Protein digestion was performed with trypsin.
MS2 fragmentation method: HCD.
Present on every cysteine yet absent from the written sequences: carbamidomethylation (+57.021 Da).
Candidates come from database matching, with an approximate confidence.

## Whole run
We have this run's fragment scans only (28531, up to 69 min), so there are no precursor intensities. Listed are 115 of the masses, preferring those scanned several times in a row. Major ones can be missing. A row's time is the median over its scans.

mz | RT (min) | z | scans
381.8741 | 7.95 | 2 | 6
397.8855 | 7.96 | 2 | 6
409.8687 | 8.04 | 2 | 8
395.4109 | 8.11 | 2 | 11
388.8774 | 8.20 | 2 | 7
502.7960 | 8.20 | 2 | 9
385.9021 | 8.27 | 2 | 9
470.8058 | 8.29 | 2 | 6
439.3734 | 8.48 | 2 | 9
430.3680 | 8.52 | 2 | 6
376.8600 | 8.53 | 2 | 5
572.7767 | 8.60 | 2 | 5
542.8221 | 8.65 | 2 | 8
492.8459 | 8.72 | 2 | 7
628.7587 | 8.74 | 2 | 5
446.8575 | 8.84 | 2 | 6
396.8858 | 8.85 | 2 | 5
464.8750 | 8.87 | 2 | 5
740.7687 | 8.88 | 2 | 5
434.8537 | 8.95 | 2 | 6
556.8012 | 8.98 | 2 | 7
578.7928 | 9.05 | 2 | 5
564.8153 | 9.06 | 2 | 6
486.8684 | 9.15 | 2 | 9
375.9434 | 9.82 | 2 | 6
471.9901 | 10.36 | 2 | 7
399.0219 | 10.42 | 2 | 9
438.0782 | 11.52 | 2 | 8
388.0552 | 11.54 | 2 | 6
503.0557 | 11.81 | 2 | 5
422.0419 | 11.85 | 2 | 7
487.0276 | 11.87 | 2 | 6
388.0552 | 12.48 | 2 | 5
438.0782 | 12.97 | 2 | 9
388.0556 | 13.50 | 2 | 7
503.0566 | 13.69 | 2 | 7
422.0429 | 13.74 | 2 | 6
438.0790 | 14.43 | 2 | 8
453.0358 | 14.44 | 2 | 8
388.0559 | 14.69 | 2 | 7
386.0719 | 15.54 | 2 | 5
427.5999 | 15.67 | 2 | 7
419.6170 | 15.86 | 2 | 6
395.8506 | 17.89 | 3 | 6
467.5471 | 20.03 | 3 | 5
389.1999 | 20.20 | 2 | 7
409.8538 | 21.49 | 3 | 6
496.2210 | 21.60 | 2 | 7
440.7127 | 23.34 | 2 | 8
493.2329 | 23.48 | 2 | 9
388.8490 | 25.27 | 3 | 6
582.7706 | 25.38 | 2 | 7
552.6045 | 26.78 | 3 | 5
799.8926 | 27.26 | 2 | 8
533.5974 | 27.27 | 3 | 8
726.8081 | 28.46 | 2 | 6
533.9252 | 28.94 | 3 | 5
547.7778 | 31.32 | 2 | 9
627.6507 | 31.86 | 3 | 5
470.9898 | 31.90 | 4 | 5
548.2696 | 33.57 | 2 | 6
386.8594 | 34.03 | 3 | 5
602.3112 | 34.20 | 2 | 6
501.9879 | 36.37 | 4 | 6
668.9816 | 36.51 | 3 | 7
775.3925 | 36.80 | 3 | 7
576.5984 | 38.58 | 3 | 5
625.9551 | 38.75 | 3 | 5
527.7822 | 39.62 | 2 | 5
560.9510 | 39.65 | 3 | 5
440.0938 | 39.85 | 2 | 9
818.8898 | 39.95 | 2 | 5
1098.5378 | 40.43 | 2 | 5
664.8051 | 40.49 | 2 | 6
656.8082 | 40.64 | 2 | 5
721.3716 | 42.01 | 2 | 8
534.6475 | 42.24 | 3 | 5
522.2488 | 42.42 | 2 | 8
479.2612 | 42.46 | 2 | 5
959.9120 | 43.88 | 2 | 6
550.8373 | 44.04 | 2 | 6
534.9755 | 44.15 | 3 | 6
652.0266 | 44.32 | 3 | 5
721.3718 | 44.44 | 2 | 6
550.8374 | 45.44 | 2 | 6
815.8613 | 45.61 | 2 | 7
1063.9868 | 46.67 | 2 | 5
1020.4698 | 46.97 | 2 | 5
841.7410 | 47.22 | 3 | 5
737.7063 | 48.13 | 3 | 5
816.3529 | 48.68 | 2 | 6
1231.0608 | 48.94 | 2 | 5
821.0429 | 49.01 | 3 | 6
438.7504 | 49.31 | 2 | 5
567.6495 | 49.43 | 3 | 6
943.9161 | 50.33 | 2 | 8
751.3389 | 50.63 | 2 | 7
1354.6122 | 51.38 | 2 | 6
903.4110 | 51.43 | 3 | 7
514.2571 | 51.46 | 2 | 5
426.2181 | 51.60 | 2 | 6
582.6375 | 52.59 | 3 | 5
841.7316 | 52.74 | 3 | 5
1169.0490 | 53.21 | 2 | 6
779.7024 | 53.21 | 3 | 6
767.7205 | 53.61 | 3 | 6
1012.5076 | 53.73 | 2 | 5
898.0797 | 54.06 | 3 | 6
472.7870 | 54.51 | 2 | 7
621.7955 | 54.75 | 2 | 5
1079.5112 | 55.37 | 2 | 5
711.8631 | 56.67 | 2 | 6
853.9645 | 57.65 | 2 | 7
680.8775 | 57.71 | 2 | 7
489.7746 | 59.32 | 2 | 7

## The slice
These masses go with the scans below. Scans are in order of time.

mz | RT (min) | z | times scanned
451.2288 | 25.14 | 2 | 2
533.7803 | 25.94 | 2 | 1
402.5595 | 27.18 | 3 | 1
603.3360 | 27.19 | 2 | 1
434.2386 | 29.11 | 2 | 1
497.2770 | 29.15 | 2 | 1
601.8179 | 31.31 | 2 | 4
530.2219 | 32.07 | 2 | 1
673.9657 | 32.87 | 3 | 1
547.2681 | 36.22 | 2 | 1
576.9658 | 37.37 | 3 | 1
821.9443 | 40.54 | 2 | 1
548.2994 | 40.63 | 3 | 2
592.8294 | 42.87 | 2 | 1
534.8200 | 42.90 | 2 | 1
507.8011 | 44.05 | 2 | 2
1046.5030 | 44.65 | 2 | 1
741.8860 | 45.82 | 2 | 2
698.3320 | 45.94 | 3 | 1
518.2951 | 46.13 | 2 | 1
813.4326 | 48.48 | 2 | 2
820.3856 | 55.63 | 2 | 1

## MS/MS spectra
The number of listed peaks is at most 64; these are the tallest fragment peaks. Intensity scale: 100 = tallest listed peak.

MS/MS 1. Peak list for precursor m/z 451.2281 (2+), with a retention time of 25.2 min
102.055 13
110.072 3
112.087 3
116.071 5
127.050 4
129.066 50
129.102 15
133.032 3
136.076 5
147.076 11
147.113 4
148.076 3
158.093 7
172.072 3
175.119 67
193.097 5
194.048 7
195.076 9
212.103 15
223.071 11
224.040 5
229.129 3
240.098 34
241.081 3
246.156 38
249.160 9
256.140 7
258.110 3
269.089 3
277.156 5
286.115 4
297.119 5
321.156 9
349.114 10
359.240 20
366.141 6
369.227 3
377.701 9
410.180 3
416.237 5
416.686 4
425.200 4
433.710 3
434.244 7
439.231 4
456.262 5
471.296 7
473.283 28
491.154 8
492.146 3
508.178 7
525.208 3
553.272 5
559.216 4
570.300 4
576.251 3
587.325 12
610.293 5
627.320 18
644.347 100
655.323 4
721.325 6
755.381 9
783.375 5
Peak assignments: 102.055 -> a1, 112.087 -> immonium R-NH3, 158.093 -> y1-NH3, 172.072 -> internal GN, 175.119 -> y1, 229.129 -> y2-NH3, 240.098 -> b2-H2O, 241.081 -> b2-NH3, 246.156 -> y2, 258.110 -> b2, 286.115 -> internal GNN, 297.119 -> b3-H2O, 359.240 -> y3, 456.262 -> y4-NH3, 473.283 -> y4, 525.208 -> b5-H2O, 570.300 -> y5-NH3, 587.325 -> y5, 627.320 -> y6-NH3, 644.347 -> y6, 755.381 -> y7-NH3
Matches:
  EQGNNLAR - confident

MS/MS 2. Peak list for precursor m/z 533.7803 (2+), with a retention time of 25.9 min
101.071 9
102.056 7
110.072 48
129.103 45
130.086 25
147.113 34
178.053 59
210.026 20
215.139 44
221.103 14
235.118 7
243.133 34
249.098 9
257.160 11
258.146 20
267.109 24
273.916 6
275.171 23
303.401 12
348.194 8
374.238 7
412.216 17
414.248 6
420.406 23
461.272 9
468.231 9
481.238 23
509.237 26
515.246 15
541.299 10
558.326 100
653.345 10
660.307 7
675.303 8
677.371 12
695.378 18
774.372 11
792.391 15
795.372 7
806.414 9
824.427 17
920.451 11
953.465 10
Peak assignments: 101.071 -> immonium Q, 102.056 -> immonium E, 110.072 -> immonium H, 129.103 -> y1-H2O, 130.086 -> y1-NH3, 147.113 -> y1, 215.139 -> a2, 235.118 -> internal HP, 243.133 -> b2, 249.098 -> internal EH-H2O, 257.160 -> y2-H2O, 258.146 -> y2-NH3, 267.109 -> internal EH, 275.171 -> y2, 348.194 -> y6++, 374.238 -> y3, 412.216 -> internal PSVQ, 461.272 -> y4, 468.231 -> y8-H2O++, 481.238 -> a4, 509.237 -> b4, 541.299 -> y5-NH3, 558.326 -> y5, 675.303 -> b6-H2O, 677.371 -> y6-H2O, 695.378 -> y6, 774.372 -> b7-H2O, 792.391 -> b7, 806.414 -> y7-H2O, 824.427 -> y7, 920.451 -> b8, 953.465 -> y8
Matches:
  LEEHPSVQK - confident

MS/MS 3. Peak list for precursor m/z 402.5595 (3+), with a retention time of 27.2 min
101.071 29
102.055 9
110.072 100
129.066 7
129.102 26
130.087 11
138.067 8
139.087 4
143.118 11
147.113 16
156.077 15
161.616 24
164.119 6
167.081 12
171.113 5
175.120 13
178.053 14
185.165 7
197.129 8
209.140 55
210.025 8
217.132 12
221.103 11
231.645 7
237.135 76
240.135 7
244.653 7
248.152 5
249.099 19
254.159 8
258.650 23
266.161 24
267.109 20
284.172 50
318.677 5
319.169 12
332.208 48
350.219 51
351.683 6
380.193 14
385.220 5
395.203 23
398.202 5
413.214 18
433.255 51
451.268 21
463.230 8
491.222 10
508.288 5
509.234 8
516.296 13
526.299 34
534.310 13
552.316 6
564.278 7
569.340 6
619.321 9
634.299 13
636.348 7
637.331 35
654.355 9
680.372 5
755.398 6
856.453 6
Peak assignments: 101.071 -> immonium Q, 102.055 -> immonium E, 110.072 -> immonium H, 129.102 -> y1-H2O, 130.087 -> y1-NH3, 147.113 -> y1, 209.140 -> a2, 217.132 -> b4-H2O++, 237.135 -> b2, 249.099 -> internal EH-H2O, 266.161 -> y2-H2O, 267.109 -> internal EH, 284.172 -> y2, 318.677 -> y5-H2O++, 319.169 -> y5-NH3++, 332.208 -> b3-H2O, 350.219 -> b3, 380.193 -> internal IEH, 395.203 -> y3-H2O, 413.214 -> y3, 433.255 -> b4-H2O, 451.268 -> b4, 508.288 -> y4-H2O, 526.299 -> y4, 552.316 -> b5, 636.348 -> y5-H2O, 637.331 -> y5-NH3, 654.355 -> y5, 680.372 -> b6, 755.398 -> y6, 856.453 -> y7
Matches:
  HVITTQIEHK - confident

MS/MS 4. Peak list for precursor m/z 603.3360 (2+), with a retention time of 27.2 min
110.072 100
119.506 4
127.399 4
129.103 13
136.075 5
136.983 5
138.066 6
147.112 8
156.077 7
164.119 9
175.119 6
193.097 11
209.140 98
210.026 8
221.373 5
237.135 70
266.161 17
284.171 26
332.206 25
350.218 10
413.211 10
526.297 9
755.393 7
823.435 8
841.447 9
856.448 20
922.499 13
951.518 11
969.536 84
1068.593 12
Same neutral mass as scan 3, at another charge and at about the same time. The peaks in common include that scan's b2, b3, y1, y2, y3, y4, y6 and y7.
Peak assignments: 110.072 -> immonium H, 129.103 -> y1-H2O, 147.112 -> y1, 209.140 -> a2, 237.135 -> b2, 266.161 -> y2-H2O, 284.171 -> y2, 332.206 -> b3-H2O, 350.218 -> b3, 413.211 -> y3, 526.297 -> y4, 755.393 -> y6, 856.448 -> y7, 922.499 -> b8, 951.518 -> y8-H2O, 969.536 -> y8, 1068.593 -> y9
Matches:
  HVITTQIEHK - confident

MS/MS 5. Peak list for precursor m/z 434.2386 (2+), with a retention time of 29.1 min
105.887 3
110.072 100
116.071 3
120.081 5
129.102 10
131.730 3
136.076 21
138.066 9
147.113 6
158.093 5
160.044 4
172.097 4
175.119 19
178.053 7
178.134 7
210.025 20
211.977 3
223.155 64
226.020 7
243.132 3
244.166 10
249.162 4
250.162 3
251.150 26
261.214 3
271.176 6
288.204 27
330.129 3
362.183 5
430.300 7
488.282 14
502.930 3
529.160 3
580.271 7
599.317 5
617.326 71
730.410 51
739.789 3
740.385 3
Peak assignments: 110.072 -> immonium H, 158.093 -> y1-NH3, 175.119 -> y1, 223.155 -> a2, 243.132 -> internal IE, 251.150 -> b2, 271.176 -> y2-NH3, 288.204 -> y2, 330.129 -> internal EAE, 362.183 -> b3-H2O, 488.282 -> y4, 580.271 -> b5, 599.317 -> y5-H2O, 617.326 -> y5, 730.410 -> y6
Matches:
  HIEAELR - confident

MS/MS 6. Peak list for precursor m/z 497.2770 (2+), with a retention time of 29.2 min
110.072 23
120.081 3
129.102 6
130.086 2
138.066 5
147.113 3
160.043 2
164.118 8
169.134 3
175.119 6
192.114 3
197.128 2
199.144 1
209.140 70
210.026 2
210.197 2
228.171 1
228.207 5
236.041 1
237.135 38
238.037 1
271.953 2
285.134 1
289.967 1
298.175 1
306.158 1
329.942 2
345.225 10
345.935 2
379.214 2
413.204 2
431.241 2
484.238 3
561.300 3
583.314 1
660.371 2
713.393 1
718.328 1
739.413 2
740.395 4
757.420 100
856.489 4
Peak assignments: 110.072 -> immonium H, 169.134 -> internal VP-CO, 175.119 -> y1, 197.128 -> internal VP, 209.140 -> a2, 237.135 -> b2, 298.175 -> internal PVT, 345.225 -> y3, 379.214 -> y7++, 413.204 -> internal PVTD, 484.238 -> internal PVTDA, 561.300 -> y5, 660.371 -> y6, 739.413 -> y7-H2O, 740.395 -> y7-NH3, 757.420 -> y7, 856.489 -> y8
Matches:
  HVPVTDAVR - confident

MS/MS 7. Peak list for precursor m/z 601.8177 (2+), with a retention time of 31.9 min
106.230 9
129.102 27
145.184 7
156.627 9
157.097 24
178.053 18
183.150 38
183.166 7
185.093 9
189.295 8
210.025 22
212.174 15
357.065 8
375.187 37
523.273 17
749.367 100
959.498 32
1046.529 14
Peak assignments: 129.102 -> a2, 157.097 -> b2, 185.093 -> internal SP, 375.187 -> y7++, 523.273 -> y5, 749.367 -> y7, 959.498 -> y9, 1046.529 -> y10
Matches:
  GVSPLPEGGPHR - probable

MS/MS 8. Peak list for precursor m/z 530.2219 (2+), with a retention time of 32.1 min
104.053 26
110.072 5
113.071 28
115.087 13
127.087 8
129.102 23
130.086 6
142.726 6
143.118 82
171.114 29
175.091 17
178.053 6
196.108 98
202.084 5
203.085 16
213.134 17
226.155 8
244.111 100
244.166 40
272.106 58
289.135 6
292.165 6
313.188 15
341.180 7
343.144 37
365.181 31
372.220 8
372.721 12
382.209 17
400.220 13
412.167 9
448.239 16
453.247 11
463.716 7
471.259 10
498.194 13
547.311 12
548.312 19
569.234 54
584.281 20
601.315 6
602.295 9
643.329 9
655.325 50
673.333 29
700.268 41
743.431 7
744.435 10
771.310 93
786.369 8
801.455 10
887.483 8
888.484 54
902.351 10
Peak assignments: no ion series assigned
Matches: none found

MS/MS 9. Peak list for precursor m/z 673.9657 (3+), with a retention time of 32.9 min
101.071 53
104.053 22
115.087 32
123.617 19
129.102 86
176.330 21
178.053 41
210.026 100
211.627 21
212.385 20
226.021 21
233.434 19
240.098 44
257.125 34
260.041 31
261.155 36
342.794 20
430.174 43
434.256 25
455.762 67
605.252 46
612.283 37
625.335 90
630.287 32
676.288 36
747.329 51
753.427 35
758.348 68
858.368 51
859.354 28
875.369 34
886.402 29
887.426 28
Peak assignments: 101.071 -> immonium Q, 104.053 -> immonium M, 129.102 -> y1-H2O, 257.125 -> internal AAN, 261.155 -> y2, 430.174 -> b3, 605.252 -> y5, 612.283 -> b5-H2O, 630.287 -> b5, 676.288 -> y6, 747.329 -> y7, 758.348 -> b6, 886.402 -> b7
Matches:
  YHESLQQQMQAANDDNK - confident

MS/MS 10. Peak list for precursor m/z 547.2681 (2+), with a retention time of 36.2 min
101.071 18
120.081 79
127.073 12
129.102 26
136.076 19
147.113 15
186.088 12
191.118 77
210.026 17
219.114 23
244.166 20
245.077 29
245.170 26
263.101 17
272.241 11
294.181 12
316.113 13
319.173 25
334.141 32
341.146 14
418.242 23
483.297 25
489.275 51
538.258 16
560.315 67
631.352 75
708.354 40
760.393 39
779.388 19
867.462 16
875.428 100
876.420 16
Peak assignments: 120.081 -> immonium F, 191.118 -> a2, 219.114 -> b2, 245.077 -> internal DE, 263.101 -> internal FD, 316.113 -> internal DEA, 319.173 -> y3, 334.141 -> b3, 418.242 -> y4, 489.275 -> y5, 538.258 -> precursor-H2O++, 560.315 -> y6, 631.352 -> y7, 760.393 -> y8, 875.428 -> y9
Matches:
  AFDEAAAVSGR - confident

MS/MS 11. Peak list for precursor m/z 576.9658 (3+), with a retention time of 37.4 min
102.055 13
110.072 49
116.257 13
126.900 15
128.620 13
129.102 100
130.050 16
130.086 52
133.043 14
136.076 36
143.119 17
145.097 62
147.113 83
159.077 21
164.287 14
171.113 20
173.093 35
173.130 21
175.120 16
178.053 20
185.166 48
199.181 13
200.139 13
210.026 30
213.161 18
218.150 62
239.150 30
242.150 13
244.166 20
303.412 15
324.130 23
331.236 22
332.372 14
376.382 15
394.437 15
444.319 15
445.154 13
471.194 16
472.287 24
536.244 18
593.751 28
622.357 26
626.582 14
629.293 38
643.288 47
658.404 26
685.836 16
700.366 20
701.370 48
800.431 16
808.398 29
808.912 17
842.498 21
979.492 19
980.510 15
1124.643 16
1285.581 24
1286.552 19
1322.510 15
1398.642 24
Peak assignments: 102.055 -> immonium E, 110.072 -> immonium H, 129.102 -> y1-H2O, 130.086 -> y1-NH3, 143.119 -> a2, 147.113 -> y1, 171.113 -> b2, 200.139 -> y2-H2O, 218.150 -> y2, 324.130 -> internal GEH, 331.236 -> y3, 444.319 -> y4, 445.154 -> internal DDDV, 536.244 -> b9++, 593.751 -> b10++, 643.288 -> b11++, 658.404 -> y6, 808.398 -> y14++, 1285.581 -> b11, 1398.642 -> b12
Matches:
  LGEHFEKDDDVIIAK - confident

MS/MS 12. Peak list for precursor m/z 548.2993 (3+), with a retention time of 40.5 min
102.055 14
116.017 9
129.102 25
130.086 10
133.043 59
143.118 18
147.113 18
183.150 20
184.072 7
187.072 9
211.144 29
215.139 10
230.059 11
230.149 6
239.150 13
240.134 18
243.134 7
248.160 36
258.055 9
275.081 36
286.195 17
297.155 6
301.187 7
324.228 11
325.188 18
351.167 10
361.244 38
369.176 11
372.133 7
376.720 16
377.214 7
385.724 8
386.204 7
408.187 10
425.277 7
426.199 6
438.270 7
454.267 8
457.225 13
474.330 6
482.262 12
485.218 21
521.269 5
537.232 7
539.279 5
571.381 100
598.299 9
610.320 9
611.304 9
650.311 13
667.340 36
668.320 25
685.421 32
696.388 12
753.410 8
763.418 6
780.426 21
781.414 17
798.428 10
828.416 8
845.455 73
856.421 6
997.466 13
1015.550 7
Peak assignments: 102.055 -> immonium E, 129.102 -> y1-H2O, 130.086 -> y1-NH3, 133.043 -> immonium C(cam), 147.113 -> y1, 183.150 -> internal PI-CO, 187.072 -> internal EG, 211.144 -> internal PI, 215.139 -> internal IT, 230.149 -> y2-H2O, 239.150 -> b2-H2O, 240.134 -> b2-NH3, 243.134 -> internal EL, 248.160 -> y2, 275.081 -> internal CN, 286.195 -> y5++, 324.228 -> internal PII, 325.188 -> internal NPI, 361.244 -> y3, 369.176 -> b3-NH3, 372.133 -> internal CNP, 386.204 -> b3, 425.277 -> internal PIIT, 438.270 -> internal NPII, 474.330 -> y4, 482.262 -> b4-NH3, 485.218 -> internal ICNP, 571.381 -> y5, 610.320 -> b5-H2O, 611.304 -> b5-NH3, 667.340 -> b6-H2O, 668.320 -> b6-NH3, 685.421 -> y6, 780.426 -> b7-H2O, 781.414 -> b7-NH3, 798.428 -> b7, 845.455 -> y7
Matches:
  QKELEGICNPIITK - confident

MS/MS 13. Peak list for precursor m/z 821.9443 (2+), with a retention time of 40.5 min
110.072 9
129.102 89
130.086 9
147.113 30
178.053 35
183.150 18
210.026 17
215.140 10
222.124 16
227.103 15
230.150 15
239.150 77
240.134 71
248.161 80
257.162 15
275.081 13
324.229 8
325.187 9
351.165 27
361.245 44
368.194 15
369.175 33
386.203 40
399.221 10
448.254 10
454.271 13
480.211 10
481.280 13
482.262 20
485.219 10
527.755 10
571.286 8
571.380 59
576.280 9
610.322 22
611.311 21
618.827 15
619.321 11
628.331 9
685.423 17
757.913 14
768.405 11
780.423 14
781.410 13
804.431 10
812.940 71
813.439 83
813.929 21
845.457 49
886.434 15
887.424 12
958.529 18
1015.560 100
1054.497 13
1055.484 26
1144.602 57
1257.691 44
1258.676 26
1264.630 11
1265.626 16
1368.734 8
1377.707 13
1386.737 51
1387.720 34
Same neutral mass as scan 12, at another charge and at about the same time. Shared peaks include that scan's b3, y1, y2, y3, y5, y6 and y7.
Peak assignments: 129.102 -> y1-H2O, 130.086 -> y1-NH3, 147.113 -> y1, 215.140 -> internal IT, 230.150 -> y2-H2O, 239.150 -> b2-H2O, 240.134 -> b2-NH3, 248.161 -> y2, 257.162 -> b2, 275.081 -> internal CN, 324.229 -> internal PII, 325.187 -> internal NPI, 361.245 -> y3, 368.194 -> b3-H2O, 369.175 -> b3-NH3, 386.203 -> b3, 481.280 -> b4-H2O, 482.262 -> b4-NH3, 485.219 -> internal ICNP, 527.755 -> b9-H2O++, 571.380 -> y5, 576.280 -> b10-H2O++, 610.322 -> b5-H2O, 628.331 -> b5, 685.423 -> y6, 757.913 -> y13++, 780.423 -> b7-H2O, 781.410 -> b7-NH3, 812.940 -> precursor-H2O++, 813.439 -> precursor-NH3++, 845.457 -> y7, 958.529 -> y8, 1015.560 -> y9, 1054.497 -> b9-H2O, 1055.484 -> b9-NH3, 1144.602 -> y10, 1257.691 -> y11, 1264.630 -> b11-H2O, 1265.626 -> b11-NH3, 1377.707 -> b12-H2O, 1386.737 -> y12
Matches:
  QKELEGICNPIITK - confident

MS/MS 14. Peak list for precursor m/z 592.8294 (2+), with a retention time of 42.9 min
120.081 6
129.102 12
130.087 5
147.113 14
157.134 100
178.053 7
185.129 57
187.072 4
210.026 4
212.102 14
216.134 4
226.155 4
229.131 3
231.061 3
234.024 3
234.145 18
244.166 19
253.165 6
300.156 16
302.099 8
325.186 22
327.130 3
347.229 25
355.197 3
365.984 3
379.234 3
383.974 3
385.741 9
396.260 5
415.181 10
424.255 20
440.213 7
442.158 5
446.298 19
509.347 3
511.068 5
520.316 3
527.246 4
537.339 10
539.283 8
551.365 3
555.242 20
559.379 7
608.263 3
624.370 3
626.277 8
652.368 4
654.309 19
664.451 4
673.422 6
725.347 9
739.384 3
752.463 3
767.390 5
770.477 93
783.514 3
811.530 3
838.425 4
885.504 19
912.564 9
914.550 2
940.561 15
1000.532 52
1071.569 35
Peak assignments: 129.102 -> y1-H2O, 130.087 -> y1-NH3, 147.113 -> y1, 157.134 -> a2, 185.129 -> b2, 187.072 -> internal AD, 212.102 -> internal PN, 216.134 -> y2-H2O, 231.061 -> internal DD, 234.145 -> y2, 300.156 -> b3, 302.099 -> internal ADD, 325.186 -> internal PNL, 327.130 -> internal DPN, 347.229 -> y3, 385.741 -> y7++, 415.181 -> b4, 424.255 -> internal PNLV, 440.213 -> internal DPNL, 442.158 -> internal DDPN, 446.298 -> y4, 537.339 -> internal PNLVL, 559.379 -> y5, 608.263 -> b6-H2O, 624.370 -> internal PNLVLS, 626.277 -> b6, 673.422 -> y6, 752.463 -> y7-H2O, 770.477 -> y7, 838.425 -> b8, 885.504 -> y8, 1000.532 -> y9, 1071.569 -> y10
Matches:
  LADDPNLVLSK - confident

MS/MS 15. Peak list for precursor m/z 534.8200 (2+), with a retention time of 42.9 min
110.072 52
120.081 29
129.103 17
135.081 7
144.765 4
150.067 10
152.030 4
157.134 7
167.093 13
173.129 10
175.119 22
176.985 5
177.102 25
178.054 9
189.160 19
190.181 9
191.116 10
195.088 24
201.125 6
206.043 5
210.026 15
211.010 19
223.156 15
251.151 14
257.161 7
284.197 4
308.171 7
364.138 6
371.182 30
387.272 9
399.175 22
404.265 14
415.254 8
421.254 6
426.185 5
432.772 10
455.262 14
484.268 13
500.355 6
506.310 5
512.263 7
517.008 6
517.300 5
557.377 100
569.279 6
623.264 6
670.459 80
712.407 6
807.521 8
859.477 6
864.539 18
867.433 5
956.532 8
Peak assignments: 110.072 -> immonium H, 120.081 -> immonium F, 167.093 -> internal GH-CO, 175.119 -> y1, 177.102 -> a2, 195.088 -> internal GH, 223.156 -> internal HI-CO, 251.151 -> internal HI, 257.161 -> y2-NH3, 284.197 -> internal IGI, 308.171 -> internal GHI, 371.182 -> a4, 387.272 -> y3, 399.175 -> b4, 404.265 -> y7++, 421.254 -> internal HIGI, 432.772 -> y8++, 484.268 -> a5, 500.355 -> y4, 506.310 -> y9++, 512.263 -> b5, 557.377 -> y5, 569.279 -> b6, 670.459 -> y6, 807.521 -> y7, 864.539 -> y8
Matches:
  GFGHIGILVR - confident

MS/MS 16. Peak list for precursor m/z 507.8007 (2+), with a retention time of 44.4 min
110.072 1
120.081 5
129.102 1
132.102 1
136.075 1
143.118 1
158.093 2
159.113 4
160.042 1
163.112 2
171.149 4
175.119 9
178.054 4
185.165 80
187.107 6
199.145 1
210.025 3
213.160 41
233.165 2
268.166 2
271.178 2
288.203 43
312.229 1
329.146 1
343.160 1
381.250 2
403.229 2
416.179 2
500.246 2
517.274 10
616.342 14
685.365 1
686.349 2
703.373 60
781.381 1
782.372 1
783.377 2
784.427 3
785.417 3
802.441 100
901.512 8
Peak assignments: 158.093 -> y1-NH3, 159.113 -> internal VS-CO, 171.149 -> internal VV-CO, 175.119 -> y1, 185.165 -> a2, 187.107 -> internal VS, 199.145 -> internal VV, 213.160 -> b2, 271.178 -> y2-NH3, 288.203 -> y2, 312.229 -> b3, 329.146 -> internal VND, 343.160 -> internal NDL, 381.250 -> b4-H2O, 403.229 -> y3, 416.179 -> internal SVND, 500.246 -> y4-NH3, 517.274 -> y4, 616.342 -> y5, 685.365 -> y6-H2O, 686.349 -> y6-NH3, 703.373 -> y6, 784.427 -> y7-H2O, 785.417 -> y7-NH3, 802.441 -> y7, 901.512 -> y8
Matches:
  LVVSVNDLR - confident

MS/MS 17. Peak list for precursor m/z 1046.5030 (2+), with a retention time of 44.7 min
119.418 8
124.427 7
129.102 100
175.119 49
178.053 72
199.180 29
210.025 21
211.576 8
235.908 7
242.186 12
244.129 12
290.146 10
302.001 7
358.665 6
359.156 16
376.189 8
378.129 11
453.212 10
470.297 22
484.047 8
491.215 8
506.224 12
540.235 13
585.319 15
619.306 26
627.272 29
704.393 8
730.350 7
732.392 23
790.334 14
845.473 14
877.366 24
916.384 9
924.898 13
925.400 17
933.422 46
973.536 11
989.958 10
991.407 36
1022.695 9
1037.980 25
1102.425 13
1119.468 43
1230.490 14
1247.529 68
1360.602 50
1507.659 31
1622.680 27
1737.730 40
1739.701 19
Peak assignments: 175.119 -> y1, 199.180 -> a2, 242.186 -> internal LK, 244.129 -> internal KD, 290.146 -> y2, 359.156 -> internal KDD, 376.189 -> internal DFL, 378.129 -> internal DDF, 453.212 -> y3, 470.297 -> b4, 491.215 -> internal DDFL, 506.224 -> internal KDDF, 540.235 -> y4, 585.319 -> b5, 627.272 -> y5, 704.393 -> a6, 732.392 -> b6, 790.334 -> y6, 845.473 -> b7, 877.366 -> y7, 924.898 -> y15-NH3++, 925.400 -> y15-NH3++ isotope, 933.422 -> y15++, 973.536 -> b8, 989.958 -> y16++, 991.407 -> y8, 1037.980 -> precursor-NH3++, 1102.425 -> y9-NH3, 1119.468 -> y9, 1230.490 -> y10-NH3, 1247.529 -> y10, 1360.602 -> y11, 1507.659 -> y12, 1622.680 -> y13, 1737.730 -> y14
Matches:
  LLKDDFLQQNSYSSYDR - confident

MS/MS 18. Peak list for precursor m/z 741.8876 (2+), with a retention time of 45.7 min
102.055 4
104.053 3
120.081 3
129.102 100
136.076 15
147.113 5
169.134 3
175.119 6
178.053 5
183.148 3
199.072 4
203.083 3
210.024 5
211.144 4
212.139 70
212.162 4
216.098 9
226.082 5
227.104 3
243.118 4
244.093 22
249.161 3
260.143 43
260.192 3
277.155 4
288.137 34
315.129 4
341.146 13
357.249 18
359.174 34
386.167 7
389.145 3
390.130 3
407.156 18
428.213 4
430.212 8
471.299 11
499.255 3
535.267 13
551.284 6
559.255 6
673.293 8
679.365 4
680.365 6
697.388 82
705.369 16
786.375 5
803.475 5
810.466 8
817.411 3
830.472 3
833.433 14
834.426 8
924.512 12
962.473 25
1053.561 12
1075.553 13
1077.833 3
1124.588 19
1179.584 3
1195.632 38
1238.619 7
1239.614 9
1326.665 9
Peak assignments: no ion series assigned
Matches: unidentified

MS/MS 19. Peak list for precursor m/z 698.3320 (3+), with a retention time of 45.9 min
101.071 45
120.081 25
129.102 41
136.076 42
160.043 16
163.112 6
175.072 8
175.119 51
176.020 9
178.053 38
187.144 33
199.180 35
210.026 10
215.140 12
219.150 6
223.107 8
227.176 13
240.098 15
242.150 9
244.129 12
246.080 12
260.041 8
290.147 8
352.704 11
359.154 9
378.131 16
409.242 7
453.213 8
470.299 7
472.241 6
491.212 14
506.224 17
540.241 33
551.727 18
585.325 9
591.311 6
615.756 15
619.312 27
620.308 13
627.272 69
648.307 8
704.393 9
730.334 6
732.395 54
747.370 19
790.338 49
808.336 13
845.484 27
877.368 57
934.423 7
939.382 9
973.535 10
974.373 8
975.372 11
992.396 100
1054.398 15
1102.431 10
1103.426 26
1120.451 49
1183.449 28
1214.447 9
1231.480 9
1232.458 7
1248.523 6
Against scan 17, this peptide measures about 0.98 Da heavier. Shared peaks include that scan's b8, y1, y2, y3, y4, y5, y6 and y7. Moved by the same mass: scan 17's y8 to 992.396, y9 to 1120.451, y10 to 1248.523.
Peak assignments: 101.071 -> immonium Q, 120.081 -> immonium F, 136.076 -> immonium Y, 175.072 -> internal SS, 175.119 -> y1, 199.180 -> a2, 227.176 -> b2, 242.150 -> internal LQ, 244.129 -> internal KD, 290.147 -> y2, 359.154 -> internal KDD, 378.131 -> internal DDF, 453.213 -> y3, 470.299 -> b4, 472.241 -> internal LKDD, 491.212 -> internal DDFL, 506.224 -> internal KDDF, 540.241 -> y4, 551.727 -> y9-H2O++, 585.325 -> b5, 615.756 -> y10-H2O++, 627.272 -> y5, 732.395 -> b6, 790.338 -> y6, 845.484 -> b7, 877.368 -> y7, 973.535 -> b8, 974.373 -> y8-H2O, 975.372 -> y8-NH3, 992.396 -> y8, 1102.431 -> y9-H2O, 1103.426 -> y9-NH3, 1120.451 -> y9, 1231.480 -> y10-NH3, 1248.523 -> y10
Matches:
  LLKDDFLQQN(+0.98)SYSSYDR - confident

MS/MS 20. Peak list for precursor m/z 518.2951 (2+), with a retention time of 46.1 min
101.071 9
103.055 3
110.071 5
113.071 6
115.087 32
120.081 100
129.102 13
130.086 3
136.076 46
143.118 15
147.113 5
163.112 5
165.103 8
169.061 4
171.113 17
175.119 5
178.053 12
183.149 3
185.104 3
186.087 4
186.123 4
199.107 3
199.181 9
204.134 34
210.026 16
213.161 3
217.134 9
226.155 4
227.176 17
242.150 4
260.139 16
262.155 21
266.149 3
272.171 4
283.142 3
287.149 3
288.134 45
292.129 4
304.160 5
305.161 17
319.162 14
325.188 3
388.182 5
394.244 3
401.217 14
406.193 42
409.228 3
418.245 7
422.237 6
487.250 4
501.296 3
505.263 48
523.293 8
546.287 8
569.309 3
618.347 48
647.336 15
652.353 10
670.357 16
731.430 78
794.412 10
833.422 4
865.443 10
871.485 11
Peak assignments: 120.081 -> immonium F, 129.102 -> y1-H2O, 130.086 -> y1-NH3, 147.113 -> y1, 186.123 -> y2-H2O, 199.181 -> internal LL-CO, 204.134 -> y2, 213.161 -> internal LV, 227.176 -> internal LL, 287.149 -> b2-H2O, 288.134 -> b2-NH3, 305.161 -> b2, 319.162 -> y3, 388.182 -> y4-H2O, 401.217 -> b3-NH3, 406.193 -> y4, 418.245 -> b3, 487.250 -> y5-H2O, 505.263 -> y5, 618.347 -> y6, 731.430 -> y7, 871.485 -> y8-NH3
Matches:
  FR(+0.98)LLVSDGK - probable

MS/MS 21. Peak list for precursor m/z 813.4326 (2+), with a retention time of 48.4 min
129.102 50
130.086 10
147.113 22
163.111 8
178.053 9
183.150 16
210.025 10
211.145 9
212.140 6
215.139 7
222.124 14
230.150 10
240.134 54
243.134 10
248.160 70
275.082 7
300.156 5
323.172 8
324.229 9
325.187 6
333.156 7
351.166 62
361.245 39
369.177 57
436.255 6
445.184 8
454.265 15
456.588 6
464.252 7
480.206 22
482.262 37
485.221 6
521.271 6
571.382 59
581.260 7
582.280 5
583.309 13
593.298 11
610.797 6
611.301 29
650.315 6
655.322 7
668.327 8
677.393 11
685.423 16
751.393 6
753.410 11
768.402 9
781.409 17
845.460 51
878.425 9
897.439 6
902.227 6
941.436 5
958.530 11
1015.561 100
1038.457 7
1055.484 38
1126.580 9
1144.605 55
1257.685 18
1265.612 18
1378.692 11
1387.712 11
Compared with scan 13, this peptide measures about 17.02 Da lighter. The peaks in common include that scan's y3, y5, y6, y7, y8, y9, y10 and y11. Moved by the same mass: scan 13's b2 to 240.134, b3 to 369.177, b5 to 611.301.
Peak assignments: 129.102 -> y1-H2O, 130.086 -> y1-NH3, 147.113 -> y1, 183.150 -> internal PI-CO, 211.145 -> internal PI, 212.140 -> a2, 215.139 -> internal IT, 222.124 -> b2-H2O, 230.150 -> y2-H2O, 240.134 -> b2, 243.134 -> internal EL, 248.160 -> y2, 275.082 -> internal CN, 300.156 -> internal LEG, 324.229 -> internal PII, 325.187 -> internal NPI, 351.166 -> b3-H2O, 361.245 -> y3, 369.177 -> b3, 445.184 -> internal GICN, 454.265 -> a4, 464.252 -> b4-H2O, 482.262 -> b4, 485.221 -> internal ICNP, 571.382 -> y5, 583.309 -> a5, 593.298 -> b5-H2O, 611.301 -> b5, 650.315 -> b6-H2O, 668.327 -> b6, 685.423 -> y6, 753.410 -> a7, 781.409 -> b7, 845.460 -> y7, 941.436 -> b8, 958.530 -> y8, 1015.561 -> y9, 1038.457 -> b9-NH3, 1055.484 -> b9, 1126.580 -> y10-H2O, 1144.605 -> y10, 1257.685 -> y11, 1265.612 -> b11, 1378.692 -> b12
Matches:
  (-17.03)-QKELEGICNPIITK - confident

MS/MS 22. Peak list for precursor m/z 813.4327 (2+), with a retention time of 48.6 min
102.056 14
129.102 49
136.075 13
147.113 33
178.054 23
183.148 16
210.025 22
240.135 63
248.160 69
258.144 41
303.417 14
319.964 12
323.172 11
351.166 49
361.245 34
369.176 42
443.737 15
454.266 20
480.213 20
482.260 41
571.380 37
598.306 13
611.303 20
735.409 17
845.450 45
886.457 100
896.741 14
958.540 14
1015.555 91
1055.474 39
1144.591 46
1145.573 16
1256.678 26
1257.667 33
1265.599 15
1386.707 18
Same precursor as scan 21 and at about the same time. The peaks in common include scan 21's y2, y3, y5, y7, y8, y9, y10 and y11.
Peak assignments: 102.056 -> immonium E, 129.102 -> y1-H2O, 147.113 -> y1, 240.135 -> b2, 248.160 -> y2, 258.144 -> internal KE, 351.166 -> b3-H2O, 361.245 -> y3, 369.176 -> b3, 454.266 -> a4, 482.260 -> b4, 571.380 -> y5, 611.303 -> b5, 845.450 -> y7, 958.540 -> y8, 1015.555 -> y9, 1055.474 -> b9, 1144.591 -> y10, 1257.667 -> y11, 1265.599 -> b11, 1386.707 -> y12
Matches:
  (-17.03)-QKELEGICNPIITK - confident

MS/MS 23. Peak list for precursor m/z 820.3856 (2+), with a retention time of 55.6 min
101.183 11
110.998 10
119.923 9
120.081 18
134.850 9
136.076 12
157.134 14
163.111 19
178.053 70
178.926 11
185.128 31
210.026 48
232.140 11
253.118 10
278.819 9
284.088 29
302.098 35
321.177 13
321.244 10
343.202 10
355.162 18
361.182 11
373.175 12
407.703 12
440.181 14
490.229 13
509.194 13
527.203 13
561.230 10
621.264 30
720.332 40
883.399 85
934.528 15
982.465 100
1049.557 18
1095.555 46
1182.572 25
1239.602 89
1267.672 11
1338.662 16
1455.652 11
Peak assignments: 136.076 -> immonium Y, 232.140 -> y2, 284.088 -> b3-H2O, 302.098 -> b3, 361.182 -> y3, 440.181 -> b5-H2O, 490.229 -> y4, 527.203 -> b6-H2O, 621.264 -> y5, 720.332 -> y6, 883.399 -> y7, 982.465 -> y8, 1095.555 -> y9, 1182.572 -> y10, 1239.602 -> y11, 1338.662 -> y12
Matches:
  EGDVGSIVYVMEEGR - confident

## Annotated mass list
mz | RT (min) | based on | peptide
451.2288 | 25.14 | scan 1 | EQGNNLAR
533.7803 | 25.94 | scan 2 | LEEHPSVQK
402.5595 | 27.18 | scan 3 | HVITTQIEHK
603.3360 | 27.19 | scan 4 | HVITTQIEHK
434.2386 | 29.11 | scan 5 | HIEAELR
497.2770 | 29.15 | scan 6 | HVPVTDAVR
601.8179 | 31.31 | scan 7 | GVSPLPEGGPHR
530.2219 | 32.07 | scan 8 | not assigned
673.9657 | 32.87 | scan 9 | YHESLQQQMQAANDDNK
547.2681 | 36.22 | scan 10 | AFDEAAAVSGR
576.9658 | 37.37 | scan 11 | LGEHFEKDDDVIIAK
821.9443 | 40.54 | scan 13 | QKELEGICNPIITK
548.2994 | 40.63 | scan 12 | QKELEGICNPIITK
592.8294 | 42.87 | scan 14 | LADDPNLVLSK
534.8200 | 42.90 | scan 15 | GFGHIGILVR
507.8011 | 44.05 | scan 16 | LVVSVNDLR
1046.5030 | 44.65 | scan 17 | LLKDDFLQQNSYSSYDR
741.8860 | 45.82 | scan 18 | not assigned
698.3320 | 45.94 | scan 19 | LLKDDFLQQN(+0.98)SYSSYDR
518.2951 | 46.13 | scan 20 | FR(+0.98)LLVSDGK
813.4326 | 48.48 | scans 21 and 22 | (-17.03)-QKELEGICNPIITK
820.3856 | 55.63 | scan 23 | EGDVGSIVYVMEEGR